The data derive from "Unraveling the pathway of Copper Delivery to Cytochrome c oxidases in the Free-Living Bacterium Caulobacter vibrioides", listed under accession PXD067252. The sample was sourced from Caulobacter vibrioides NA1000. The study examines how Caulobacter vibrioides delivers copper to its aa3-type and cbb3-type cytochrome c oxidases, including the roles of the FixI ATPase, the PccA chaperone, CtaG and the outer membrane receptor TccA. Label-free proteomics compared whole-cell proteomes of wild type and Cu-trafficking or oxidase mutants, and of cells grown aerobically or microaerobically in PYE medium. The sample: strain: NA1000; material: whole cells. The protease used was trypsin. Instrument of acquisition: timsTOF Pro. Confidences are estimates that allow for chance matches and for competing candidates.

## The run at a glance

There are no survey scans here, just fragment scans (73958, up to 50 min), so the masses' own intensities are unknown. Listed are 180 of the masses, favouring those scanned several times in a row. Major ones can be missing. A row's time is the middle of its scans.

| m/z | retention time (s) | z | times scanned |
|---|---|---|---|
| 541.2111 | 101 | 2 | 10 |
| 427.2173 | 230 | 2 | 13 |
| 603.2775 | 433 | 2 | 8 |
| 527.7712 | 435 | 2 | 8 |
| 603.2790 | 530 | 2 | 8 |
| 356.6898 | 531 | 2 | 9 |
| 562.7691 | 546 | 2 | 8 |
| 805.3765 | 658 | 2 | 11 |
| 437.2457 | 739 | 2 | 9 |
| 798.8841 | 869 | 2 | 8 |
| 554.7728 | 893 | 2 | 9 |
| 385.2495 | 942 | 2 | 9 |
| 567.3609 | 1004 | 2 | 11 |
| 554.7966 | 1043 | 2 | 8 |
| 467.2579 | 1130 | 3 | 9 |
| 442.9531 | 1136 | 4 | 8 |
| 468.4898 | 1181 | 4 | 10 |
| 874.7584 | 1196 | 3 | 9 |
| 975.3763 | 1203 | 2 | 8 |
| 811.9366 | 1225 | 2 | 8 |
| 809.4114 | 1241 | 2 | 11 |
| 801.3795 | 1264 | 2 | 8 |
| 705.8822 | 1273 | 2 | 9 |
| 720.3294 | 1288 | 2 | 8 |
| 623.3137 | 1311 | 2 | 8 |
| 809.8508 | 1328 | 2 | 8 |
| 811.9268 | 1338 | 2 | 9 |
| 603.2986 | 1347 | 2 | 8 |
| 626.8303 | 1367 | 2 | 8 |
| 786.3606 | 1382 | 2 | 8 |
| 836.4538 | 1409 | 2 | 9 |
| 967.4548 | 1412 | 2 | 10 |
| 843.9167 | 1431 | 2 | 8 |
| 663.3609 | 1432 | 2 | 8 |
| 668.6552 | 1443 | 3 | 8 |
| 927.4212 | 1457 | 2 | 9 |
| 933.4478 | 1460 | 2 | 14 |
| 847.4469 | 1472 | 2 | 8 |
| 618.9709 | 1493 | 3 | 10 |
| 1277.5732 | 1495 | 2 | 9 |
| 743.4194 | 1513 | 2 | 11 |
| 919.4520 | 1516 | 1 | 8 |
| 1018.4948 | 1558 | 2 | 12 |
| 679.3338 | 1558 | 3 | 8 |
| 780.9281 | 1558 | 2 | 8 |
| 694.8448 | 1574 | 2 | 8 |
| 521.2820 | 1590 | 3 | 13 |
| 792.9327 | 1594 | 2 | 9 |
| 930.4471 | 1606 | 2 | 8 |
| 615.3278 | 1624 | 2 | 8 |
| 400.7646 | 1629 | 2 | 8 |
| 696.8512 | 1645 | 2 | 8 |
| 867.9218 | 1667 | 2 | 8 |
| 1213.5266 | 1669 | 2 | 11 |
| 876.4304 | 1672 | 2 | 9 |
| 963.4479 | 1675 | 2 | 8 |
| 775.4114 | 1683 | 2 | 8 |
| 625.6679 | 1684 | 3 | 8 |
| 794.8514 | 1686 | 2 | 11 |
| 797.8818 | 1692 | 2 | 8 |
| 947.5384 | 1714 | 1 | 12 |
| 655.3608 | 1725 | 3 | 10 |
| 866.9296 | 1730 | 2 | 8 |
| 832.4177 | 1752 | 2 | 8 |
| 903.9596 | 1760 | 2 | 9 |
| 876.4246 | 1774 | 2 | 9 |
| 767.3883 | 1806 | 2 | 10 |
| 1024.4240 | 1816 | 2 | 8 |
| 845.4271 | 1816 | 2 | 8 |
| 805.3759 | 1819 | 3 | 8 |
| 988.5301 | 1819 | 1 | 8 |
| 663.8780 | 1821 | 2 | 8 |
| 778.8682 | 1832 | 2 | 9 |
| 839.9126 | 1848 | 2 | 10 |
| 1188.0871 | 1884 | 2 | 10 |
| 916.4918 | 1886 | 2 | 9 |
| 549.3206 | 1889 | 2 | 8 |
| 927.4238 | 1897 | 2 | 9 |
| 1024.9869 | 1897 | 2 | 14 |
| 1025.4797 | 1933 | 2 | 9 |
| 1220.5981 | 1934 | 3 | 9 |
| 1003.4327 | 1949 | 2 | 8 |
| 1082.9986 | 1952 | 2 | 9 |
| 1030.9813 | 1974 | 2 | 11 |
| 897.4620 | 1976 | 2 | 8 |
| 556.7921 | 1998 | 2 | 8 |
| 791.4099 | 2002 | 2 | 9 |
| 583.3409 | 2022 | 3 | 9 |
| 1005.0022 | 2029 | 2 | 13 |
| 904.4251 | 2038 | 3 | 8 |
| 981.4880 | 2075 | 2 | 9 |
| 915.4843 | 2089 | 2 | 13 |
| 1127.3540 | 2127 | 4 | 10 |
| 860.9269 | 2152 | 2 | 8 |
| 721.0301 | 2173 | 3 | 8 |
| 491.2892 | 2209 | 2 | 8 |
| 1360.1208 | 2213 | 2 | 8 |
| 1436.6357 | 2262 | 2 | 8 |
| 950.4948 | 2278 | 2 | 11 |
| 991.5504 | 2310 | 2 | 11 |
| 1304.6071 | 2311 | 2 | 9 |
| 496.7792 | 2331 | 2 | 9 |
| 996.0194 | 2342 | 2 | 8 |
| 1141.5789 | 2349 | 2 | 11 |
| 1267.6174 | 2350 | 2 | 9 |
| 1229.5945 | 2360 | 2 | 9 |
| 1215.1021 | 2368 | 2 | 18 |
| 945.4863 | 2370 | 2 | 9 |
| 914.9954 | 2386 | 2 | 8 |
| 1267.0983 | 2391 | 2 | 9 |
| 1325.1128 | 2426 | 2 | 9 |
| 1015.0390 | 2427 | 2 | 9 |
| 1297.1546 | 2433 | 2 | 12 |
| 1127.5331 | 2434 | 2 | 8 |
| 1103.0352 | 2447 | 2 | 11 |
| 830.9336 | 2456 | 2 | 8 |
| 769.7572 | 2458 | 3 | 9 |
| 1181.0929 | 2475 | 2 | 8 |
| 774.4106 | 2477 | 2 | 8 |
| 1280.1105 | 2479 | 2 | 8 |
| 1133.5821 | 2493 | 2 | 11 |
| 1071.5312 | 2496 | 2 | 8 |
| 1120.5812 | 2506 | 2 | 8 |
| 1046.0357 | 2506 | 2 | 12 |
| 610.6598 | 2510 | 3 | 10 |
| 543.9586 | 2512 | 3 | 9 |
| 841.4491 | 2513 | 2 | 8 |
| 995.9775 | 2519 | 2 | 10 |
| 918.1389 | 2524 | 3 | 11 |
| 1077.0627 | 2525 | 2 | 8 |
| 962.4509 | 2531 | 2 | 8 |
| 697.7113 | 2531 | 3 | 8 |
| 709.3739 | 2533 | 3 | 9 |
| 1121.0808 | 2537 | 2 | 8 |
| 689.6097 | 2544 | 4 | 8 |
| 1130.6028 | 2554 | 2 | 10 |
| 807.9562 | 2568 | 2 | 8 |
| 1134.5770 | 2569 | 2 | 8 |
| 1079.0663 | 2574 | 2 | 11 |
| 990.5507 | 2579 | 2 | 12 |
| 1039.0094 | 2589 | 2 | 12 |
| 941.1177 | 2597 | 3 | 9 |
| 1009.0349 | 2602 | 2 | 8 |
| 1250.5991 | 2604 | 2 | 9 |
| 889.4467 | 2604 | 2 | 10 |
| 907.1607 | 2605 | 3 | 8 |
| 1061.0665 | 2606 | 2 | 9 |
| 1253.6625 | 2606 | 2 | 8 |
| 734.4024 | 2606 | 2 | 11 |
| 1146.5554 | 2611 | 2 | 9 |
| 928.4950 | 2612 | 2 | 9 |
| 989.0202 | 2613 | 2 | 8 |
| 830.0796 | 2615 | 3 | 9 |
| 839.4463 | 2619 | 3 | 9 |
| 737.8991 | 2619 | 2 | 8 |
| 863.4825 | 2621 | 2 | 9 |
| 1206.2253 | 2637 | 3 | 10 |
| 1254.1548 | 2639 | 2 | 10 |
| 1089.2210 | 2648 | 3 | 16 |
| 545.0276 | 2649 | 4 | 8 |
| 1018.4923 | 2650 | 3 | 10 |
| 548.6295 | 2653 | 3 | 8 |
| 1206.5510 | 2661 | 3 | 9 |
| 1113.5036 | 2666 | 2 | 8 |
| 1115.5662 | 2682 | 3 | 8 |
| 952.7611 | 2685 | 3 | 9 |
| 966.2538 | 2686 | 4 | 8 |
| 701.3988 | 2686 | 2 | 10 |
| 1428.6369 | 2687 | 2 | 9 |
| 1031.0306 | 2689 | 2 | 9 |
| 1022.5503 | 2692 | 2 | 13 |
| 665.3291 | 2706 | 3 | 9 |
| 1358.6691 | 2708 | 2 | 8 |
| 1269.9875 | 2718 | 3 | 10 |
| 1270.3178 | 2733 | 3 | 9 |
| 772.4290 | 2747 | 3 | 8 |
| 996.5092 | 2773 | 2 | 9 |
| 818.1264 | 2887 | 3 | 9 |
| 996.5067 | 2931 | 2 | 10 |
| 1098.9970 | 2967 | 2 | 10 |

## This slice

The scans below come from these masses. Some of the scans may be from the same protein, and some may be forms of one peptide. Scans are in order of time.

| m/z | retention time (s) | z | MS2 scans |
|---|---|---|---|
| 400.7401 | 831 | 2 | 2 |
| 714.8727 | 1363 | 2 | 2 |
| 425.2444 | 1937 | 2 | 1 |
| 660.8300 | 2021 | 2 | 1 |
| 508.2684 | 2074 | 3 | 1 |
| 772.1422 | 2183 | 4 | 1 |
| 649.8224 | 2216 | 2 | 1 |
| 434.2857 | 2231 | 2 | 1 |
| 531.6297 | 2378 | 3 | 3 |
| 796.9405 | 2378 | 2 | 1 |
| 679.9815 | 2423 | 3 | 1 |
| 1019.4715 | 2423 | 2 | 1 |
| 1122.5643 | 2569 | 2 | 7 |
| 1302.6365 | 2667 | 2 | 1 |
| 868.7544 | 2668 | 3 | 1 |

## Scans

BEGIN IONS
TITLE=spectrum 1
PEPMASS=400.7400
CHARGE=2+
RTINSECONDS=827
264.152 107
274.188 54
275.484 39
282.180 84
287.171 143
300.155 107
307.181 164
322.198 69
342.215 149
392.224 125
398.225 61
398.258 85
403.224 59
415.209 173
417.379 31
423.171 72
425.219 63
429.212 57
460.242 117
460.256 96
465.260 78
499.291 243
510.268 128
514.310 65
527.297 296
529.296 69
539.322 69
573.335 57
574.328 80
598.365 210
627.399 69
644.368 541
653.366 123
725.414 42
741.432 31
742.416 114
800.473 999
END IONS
Fragment annotation: 274.188 = y2, 403.224 = y3, 460.256 = y4, 573.335 = y5, 287.171 = y5++, 644.368 = y6, 398.258 = b4, 527.297 = b5, 264.152 = b5++, 510.268 = b5-NH3, 392.224 = parent-NH3++, 800.473 = parent, 300.155 = LGE internal
Peptide: RALGEVR
Estimated confidence: 0.95

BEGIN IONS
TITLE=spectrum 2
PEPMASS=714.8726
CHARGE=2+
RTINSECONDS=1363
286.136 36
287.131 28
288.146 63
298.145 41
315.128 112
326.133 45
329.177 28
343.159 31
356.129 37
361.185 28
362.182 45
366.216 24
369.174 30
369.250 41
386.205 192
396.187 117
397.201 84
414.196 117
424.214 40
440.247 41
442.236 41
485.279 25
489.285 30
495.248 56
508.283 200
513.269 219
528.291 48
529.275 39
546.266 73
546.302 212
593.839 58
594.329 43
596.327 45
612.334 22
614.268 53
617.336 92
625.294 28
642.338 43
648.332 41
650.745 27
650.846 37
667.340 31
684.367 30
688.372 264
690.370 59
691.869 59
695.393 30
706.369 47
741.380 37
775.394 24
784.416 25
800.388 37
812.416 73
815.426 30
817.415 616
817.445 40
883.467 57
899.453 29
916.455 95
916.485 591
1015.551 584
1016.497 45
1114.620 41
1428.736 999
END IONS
Fragment annotation: 361.185 = y3, 489.285 = y4, 546.302 = y5, 617.336 = y6, 688.372 = y7, 817.415 = y8, 916.485 = y9, 1015.551 = y10, 508.283 = y10++, 1114.620 = y11, 650.846 = y13++, 315.128 = b4, 414.196 = b5, 513.269 = b6, 612.334 = b7, 741.380 = b8, 812.416 = b9, 883.467 = b10, 287.131 = y2-NH3, 528.291 = y5-H2O, 529.275 = y5-NH3, 800.388 = y8-NH3, 899.453 = y9-NH3, 642.338 = y13-NH3++, 396.187 = b5-H2O, 495.248 = b6-H2O, 594.329 = b7-H2O, 386.205 = a5, 784.416 = a9, 706.369 = parent-NH3++, 1428.736 = parent, 369.250 = AVVV internal
Peptide: GADAVVVEAAGKGER
Estimated confidence: 0.99

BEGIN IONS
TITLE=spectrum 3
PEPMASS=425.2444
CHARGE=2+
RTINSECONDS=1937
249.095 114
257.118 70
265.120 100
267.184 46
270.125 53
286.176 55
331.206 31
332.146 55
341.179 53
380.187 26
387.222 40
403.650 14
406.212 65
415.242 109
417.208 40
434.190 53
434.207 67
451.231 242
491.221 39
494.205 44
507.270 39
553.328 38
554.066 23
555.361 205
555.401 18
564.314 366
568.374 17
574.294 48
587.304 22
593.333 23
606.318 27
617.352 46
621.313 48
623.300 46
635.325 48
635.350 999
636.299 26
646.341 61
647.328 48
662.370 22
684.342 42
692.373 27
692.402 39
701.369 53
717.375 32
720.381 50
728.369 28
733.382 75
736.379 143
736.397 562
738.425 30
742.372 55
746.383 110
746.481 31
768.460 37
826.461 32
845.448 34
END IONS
Fragment annotation: 451.231 = y3, 564.314 = y4, 635.350 = y5, 736.397 = y6, 286.176 = b3, 434.207 = y3-NH3
Peptide: LTALFER
Estimated confidence: 0.98

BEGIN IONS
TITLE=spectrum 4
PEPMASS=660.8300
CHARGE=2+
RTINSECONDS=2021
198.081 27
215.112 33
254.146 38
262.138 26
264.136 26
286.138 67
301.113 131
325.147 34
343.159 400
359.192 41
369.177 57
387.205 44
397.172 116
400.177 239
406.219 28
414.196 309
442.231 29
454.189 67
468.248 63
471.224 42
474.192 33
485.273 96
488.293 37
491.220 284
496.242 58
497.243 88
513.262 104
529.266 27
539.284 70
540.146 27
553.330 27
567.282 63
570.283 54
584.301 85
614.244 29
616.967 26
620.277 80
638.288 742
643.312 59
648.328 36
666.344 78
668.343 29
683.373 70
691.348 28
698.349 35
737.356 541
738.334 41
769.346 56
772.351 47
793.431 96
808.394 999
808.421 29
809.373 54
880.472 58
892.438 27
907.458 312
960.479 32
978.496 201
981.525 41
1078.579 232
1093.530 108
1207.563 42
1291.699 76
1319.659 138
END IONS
Fragment annotation: 491.220 = y5, 638.288 = y6, 737.356 = y7, 369.177 = y7++, 808.394 = y8, 907.458 = y9, 978.496 = y10, 1093.530 = y11, 1207.563 = y12, 343.159 = b3, 414.196 = b4, 513.262 = b5, 584.301 = b6, 683.373 = b7, 215.112 = y2-NH3, 474.192 = y5-NH3, 620.277 = y6-H2O, 960.479 = y10-H2O, 325.147 = b3-H2O, 397.172 = b4-NH3, 496.242 = b5-NH3, 567.282 = b6-NH3, 666.344 = b7-NH3, 485.273 = a5, 286.138 = DAV internal, 301.113 = NDA internal
Peptide: LNDAVAVFGSDGR
Estimated confidence: 0.99

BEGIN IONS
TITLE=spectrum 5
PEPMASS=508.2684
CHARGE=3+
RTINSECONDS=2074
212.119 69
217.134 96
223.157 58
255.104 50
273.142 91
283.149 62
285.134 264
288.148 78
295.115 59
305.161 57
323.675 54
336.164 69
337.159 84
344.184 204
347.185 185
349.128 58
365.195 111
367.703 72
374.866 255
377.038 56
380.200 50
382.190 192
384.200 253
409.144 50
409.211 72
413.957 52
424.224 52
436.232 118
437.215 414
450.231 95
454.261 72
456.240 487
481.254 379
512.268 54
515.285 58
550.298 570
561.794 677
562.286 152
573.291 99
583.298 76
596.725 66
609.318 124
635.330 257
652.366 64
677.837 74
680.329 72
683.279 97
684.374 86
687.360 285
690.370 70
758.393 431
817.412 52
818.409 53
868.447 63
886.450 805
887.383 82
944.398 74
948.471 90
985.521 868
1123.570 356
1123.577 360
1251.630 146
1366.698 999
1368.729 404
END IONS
Fragment annotation: 437.215 = y3, 550.298 = y4, 687.360 = y5, 344.184 = y5++, 758.393 = y6, 886.450 = y7, 985.521 = y8, 561.794 = y9++, 635.330 = y10++, 1366.698 = y11, 456.240 = y11+++, 868.447 = y7-H2O, 1251.630 = y10-H2O, 285.134 = FH internal, 337.159 = QAH internal, 365.195 = HVQ internal, 382.190 = PFH internal, 384.200 = FHV internal, 436.232 = HVQA internal, 481.254 = VPFH internal, 609.318 = PFHVQ internal
Peptide: GVPFHVQAHIFDR
Estimated confidence: 0.99

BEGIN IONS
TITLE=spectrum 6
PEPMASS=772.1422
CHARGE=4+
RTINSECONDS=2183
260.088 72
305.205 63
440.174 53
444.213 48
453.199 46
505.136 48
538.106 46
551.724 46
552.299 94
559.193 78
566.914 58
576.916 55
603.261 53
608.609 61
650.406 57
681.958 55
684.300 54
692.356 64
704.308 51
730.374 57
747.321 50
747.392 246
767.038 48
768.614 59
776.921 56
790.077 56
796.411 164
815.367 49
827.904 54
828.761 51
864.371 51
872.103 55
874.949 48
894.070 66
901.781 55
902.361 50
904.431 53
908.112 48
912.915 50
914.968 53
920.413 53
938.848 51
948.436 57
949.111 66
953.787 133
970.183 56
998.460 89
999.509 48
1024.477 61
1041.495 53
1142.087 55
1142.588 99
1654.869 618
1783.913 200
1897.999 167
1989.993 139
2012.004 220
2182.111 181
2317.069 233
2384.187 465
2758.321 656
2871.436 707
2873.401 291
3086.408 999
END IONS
Fragment annotation: 747.392 = y7, 1654.869 = y15, 552.299 = y15+++, 1783.913 = y16, 2012.004 = y18, 2182.111 = y20, 1142.087 = y21++, 2384.187 = y22, 872.103 = y24+++, 2758.321 = y26, 2871.436 = y27, 904.431 = b9, 260.088 = GSD internal, 1142.588 = y21++ isotope
Peptide: TLIGSDDTTGLDLEPVQRPSKDEAMAAVR
Estimated confidence: 0.90

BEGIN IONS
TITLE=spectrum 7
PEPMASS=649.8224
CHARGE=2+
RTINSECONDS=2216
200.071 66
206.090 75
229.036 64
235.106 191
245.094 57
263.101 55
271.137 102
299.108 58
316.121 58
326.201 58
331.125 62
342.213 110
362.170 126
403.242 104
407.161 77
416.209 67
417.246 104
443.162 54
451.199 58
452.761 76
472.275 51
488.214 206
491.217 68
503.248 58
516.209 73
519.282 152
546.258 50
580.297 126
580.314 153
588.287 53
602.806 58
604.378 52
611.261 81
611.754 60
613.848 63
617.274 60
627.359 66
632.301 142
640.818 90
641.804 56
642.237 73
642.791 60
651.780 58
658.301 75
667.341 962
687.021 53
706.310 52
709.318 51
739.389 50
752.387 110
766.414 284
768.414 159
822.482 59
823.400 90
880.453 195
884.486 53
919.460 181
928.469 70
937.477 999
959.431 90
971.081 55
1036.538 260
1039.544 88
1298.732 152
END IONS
Fragment annotation: 417.246 = y3, 580.314 = y4, 667.341 = y5, 766.414 = y6, 880.453 = y7, 937.477 = y8, 1036.538 = y9, 263.101 = b2, 362.170 = b3, 632.301 = b6, 919.460 = y8-H2O, 245.094 = b2-H2O, 516.209 = b5-NH3, 235.106 = a2, 640.818 = parent-H2O++
Peptide: DFVGNVSYELR
Estimated confidence: 0.99

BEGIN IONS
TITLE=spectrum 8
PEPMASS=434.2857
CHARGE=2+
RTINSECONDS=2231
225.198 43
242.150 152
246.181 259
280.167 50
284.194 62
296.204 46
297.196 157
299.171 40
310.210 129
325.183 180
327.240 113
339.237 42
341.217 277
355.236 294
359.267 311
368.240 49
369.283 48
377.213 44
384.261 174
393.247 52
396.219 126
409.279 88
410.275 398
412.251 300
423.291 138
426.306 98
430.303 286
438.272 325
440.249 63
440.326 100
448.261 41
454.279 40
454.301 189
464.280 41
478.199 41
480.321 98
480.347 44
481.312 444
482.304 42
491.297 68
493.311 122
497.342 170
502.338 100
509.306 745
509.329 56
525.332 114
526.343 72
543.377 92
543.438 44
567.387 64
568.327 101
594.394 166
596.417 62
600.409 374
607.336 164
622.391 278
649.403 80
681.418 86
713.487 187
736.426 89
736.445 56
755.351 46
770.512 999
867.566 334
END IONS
Fragment annotation: 246.181 = y2, 359.267 = y3, 430.303 = y4, 543.377 = y5, 600.409 = y6, 713.487 = y7, 770.512 = y8, 325.183 = b4, 438.272 = b5, 509.306 = b6, 622.391 = b7, 491.297 = b6-H2O, 410.275 = a5, 481.312 = a6, 594.394 = a7, 867.566 = parent, 242.150 = GLA internal, 284.194 = LGL internal, 341.217 = GLGL internal
Peptide: PGLGLALVK
Estimated confidence: 0.99

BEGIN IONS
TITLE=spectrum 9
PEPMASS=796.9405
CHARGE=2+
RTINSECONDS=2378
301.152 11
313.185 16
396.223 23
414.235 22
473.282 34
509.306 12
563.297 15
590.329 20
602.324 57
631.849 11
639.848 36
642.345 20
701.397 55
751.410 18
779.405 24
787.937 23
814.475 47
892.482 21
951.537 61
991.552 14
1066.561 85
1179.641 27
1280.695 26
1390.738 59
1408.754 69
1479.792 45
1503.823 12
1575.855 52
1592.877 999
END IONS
Fragment annotation: 473.282 = y4, 602.324 = y5, 701.397 = y6, 814.475 = y7, 951.537 = y8, 1066.561 = y9, 1179.641 = y10, 590.329 = y10++, 1280.695 = y11, 1408.754 = y12, 1479.792 = y13, 313.185 = b3, 414.235 = b4, 642.345 = b6, 779.405 = b7, 892.482 = b8, 991.552 = b9, 631.849 = y11-H2O++, 1390.738 = y12-H2O, 396.223 = b4-H2O, 509.306 = b5-H2O, 751.410 = a7, 787.937 = parent-H2O++, 1592.877 = parent, 301.152 = AQT internal
Peptide: LAQTLDHLVENALR
Estimated confidence: 0.99

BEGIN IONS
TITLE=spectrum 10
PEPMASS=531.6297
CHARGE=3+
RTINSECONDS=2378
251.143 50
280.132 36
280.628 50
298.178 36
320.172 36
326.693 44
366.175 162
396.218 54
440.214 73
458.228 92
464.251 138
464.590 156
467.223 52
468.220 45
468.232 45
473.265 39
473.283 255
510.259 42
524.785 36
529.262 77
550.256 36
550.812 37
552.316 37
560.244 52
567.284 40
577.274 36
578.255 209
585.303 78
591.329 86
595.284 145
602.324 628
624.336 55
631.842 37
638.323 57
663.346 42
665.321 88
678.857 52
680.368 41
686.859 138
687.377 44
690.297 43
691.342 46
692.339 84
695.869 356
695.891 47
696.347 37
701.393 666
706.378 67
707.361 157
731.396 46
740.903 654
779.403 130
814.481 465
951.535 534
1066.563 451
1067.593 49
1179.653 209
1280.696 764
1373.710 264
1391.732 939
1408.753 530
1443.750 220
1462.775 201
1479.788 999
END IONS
The same neutral mass as scan 9, in a different charge state and at about the same time. Recurring here: scan 9's y6, y7, y8, y9, y10, y11, y12 and y13.
Fragment annotation: 473.283 = y4, 602.324 = y5, 701.393 = y6, 814.481 = y7, 951.535 = y8, 1066.563 = y9, 1179.653 = y10, 1280.696 = y11, 1408.753 = y12, 1479.788 = y13, 779.403 = b7, 585.303 = y5-NH3, 524.785 = y9-H2O++, 631.842 = y11-H2O++, 1391.732 = y12-NH3, 695.869 = y12-H2O++, 1462.775 = y13-NH3, 731.396 = y13-H2O++, 624.336 = b6-H2O, 366.175 = LDH internal, 467.223 = TLDH internal
Peptide: LAQTLDHLVENALR
Estimated confidence: 0.99

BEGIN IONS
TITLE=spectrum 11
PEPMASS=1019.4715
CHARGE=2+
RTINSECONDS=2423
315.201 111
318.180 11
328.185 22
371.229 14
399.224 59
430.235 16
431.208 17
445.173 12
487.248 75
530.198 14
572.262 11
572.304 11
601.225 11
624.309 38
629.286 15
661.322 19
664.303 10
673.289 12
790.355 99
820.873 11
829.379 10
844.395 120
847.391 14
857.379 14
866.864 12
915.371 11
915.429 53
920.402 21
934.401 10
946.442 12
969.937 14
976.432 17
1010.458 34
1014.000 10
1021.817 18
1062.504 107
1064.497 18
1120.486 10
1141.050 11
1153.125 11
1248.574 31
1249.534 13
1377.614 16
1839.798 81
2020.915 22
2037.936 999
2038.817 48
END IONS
Fragment annotation: 315.201 = y3, 430.235 = y4, 487.248 = y5, 624.309 = y6, 844.395 = y8, 915.429 = y9, 1062.504 = y10, 1248.574 = y11, 1377.614 = y12, 1839.798 = y16, 920.402 = y16++, 969.937 = y17++, 328.185 = b3, 399.224 = b4, 661.322 = b6, 790.355 = b7, 976.432 = b8, 371.229 = a4, 1010.458 = parent-H2O++, 2037.936 = parent
Peptide: VVEAFDEWFAGYHGDPAK
Estimated confidence: 0.99

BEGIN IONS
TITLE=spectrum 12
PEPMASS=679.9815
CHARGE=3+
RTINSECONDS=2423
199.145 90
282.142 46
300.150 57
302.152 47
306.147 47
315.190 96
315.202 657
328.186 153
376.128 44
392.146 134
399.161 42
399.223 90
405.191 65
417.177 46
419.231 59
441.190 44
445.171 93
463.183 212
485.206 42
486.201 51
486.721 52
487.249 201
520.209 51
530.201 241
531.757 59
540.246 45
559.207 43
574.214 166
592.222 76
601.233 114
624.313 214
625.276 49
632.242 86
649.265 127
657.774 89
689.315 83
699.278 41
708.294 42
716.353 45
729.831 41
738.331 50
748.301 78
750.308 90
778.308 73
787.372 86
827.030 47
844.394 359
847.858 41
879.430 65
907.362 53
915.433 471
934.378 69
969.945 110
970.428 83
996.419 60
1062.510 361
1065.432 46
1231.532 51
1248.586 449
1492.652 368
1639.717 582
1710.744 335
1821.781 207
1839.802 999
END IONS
Same neutral mass as scan 11, at another charge and at about the same time. The peaks in common include scan 11's y5, y6, y8, y9, y10, y11, y16 and y17++.
Fragment annotation: 315.202 = y3, 487.249 = y5, 624.313 = y6, 787.372 = y7, 844.394 = y8, 915.433 = y9, 1062.510 = y10, 531.757 = y10++, 1248.586 = y11, 689.315 = y12++, 1492.652 = y13, 1639.717 = y14, 1710.744 = y15, 1839.802 = y16, 969.945 = y17++, 199.145 = b2, 328.186 = b3, 399.223 = b4, 1231.532 = y11-NH3, 1821.781 = y16-H2O, 392.146 = FDE internal, 405.191 = WFA internal, 463.183 = EAFD internal
Peptide: VVEAFDEWFAGYHGDPAK
Estimated confidence: 0.99

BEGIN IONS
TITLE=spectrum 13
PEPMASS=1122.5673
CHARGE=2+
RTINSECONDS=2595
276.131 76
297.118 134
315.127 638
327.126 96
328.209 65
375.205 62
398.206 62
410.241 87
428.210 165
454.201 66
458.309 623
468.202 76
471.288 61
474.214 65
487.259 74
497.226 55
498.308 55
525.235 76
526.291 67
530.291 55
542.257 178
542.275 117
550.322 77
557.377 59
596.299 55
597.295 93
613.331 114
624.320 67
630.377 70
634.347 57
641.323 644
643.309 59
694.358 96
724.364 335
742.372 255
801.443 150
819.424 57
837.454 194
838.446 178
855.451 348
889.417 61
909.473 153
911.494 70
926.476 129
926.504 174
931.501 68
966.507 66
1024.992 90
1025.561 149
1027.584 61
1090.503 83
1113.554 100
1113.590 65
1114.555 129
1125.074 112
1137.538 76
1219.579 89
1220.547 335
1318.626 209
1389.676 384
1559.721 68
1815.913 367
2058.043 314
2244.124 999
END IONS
Fragment annotation: 458.309 = y4, 557.377 = y5, 801.443 = y7, 1090.503 = y9, 1219.579 = y10, 1318.626 = y11, 1389.676 = y12, 2058.043 = y19, 315.127 = b3, 428.210 = b4, 542.257 = b6, 641.323 = b7, 742.372 = b8, 855.451 = b9, 926.504 = b10, 1025.561 = b11, 297.118 = b3-H2O, 468.202 = b5-NH3, 525.235 = b6-NH3, 724.364 = b8-H2O, 837.454 = b9-H2O, 838.446 = b9-NH3, 909.473 = b10-NH3, 613.331 = a7, 1113.554 = parent-H2O++, 2244.124 = parent
Peptide: DAQLGGVTLAVEC[Carbamidomethyl]EEDVGLIR
Estimated confidence: 0.99

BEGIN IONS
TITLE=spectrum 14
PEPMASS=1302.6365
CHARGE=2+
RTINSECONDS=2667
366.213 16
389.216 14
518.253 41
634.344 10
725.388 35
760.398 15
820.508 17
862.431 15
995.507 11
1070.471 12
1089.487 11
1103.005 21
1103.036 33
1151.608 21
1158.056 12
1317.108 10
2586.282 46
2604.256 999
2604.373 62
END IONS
Fragment annotation: 389.216 = y3, 518.253 = y4, 760.398 = y6, 1103.036 = y21++, 725.388 = b7, 995.507 = b11, 1151.608 = b13, 1158.056 = y22-H2O++
Peptide: LSAQPLDGGGVGVFC[Carbamidomethyl]ADVTEIEDVR
Estimated confidence: 0.90

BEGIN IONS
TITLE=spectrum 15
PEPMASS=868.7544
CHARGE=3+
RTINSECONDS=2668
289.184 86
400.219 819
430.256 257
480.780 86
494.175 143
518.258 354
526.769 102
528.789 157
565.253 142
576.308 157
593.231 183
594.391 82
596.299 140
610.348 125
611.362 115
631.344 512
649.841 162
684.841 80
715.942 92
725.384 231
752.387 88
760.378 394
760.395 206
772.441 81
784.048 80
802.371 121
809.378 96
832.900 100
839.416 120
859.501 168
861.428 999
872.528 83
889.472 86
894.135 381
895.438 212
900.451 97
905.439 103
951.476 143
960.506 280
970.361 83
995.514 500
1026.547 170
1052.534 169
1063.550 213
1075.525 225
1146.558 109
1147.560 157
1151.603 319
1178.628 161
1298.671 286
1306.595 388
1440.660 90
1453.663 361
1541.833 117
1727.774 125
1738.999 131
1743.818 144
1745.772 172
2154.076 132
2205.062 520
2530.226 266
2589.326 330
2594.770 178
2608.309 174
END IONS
The same neutral mass as scan 14, at another charge and at about the same time. The peaks in common include that scan's b7, b11, b13 and y4.
Fragment annotation: 518.258 = y4, 631.344 = y5, 760.378 = y6, 861.428 = y7, 960.506 = y8, 1075.525 = y9, 1146.558 = y10, 1306.595 = y11, 1453.663 = y12, 2205.062 = y21, 400.219 = b4, 610.348 = b6, 725.384 = b7, 839.416 = b9, 995.514 = b11, 1052.534 = b12, 1151.603 = b13, 1298.671 = b14, 1743.818 = b18
Peptide: LSAQPLDGGGVGVFC[Carbamidomethyl]ADVTEIEDVR
Estimated confidence: 0.99

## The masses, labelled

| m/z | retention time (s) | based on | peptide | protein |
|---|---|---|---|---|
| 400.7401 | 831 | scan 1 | RALGEVR | divL |
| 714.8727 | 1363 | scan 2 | GADAVVVEAAGKGER | divL |
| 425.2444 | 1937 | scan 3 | LTALFER | divL |
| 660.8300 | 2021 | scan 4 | LNDAVAVFGSDGR | divL |
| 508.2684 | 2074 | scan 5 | GVPFHVQAHIFDR | divL |
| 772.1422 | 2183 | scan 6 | TLIGSDDTTGLDLEPVQRPSKDEAMAAVR | folE |
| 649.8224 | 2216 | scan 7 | DFVGNVSYELR | divL |
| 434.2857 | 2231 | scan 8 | PGLGLALVK | divL |
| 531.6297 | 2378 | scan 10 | LAQTLDHLVENALR | divL |
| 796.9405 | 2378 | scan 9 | LAQTLDHLVENALR | divL |
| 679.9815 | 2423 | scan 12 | VVEAFDEWFAGYHGDPAK | folE |
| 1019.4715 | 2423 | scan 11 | VVEAFDEWFAGYHGDPAK | folE |
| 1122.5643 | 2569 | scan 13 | DAQLGGVTLAVEC[Carbamidomethyl]EEDVGLIR | divL |
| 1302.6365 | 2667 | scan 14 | LSAQPLDGGGVGVFC[Carbamidomethyl]ADVTEIEDVR | divL |
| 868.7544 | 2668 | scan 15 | LSAQPLDGGGVGVFC[Carbamidomethyl]ADVTEIEDVR | divL |

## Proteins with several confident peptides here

- Scans 1, 2, 3, 4, 5, 7, 8, 9, 10, 13, 14 and 15: 10 peptides of Sensor protein DivL (divL, Q9RQQ9). These scans cover residues 111-117, 212-226, 244-268, 414-426, 543-553, 631-651, 657-670, 684-690, 699-711 and 720-728 of its 769 residues.
- Scans 6, 11 and 12: 2 peptides of GTP cyclohydrolase 1 (folE, Q9AAY3). These scans cover residues 9-37 and 59-76 of its 212 residues.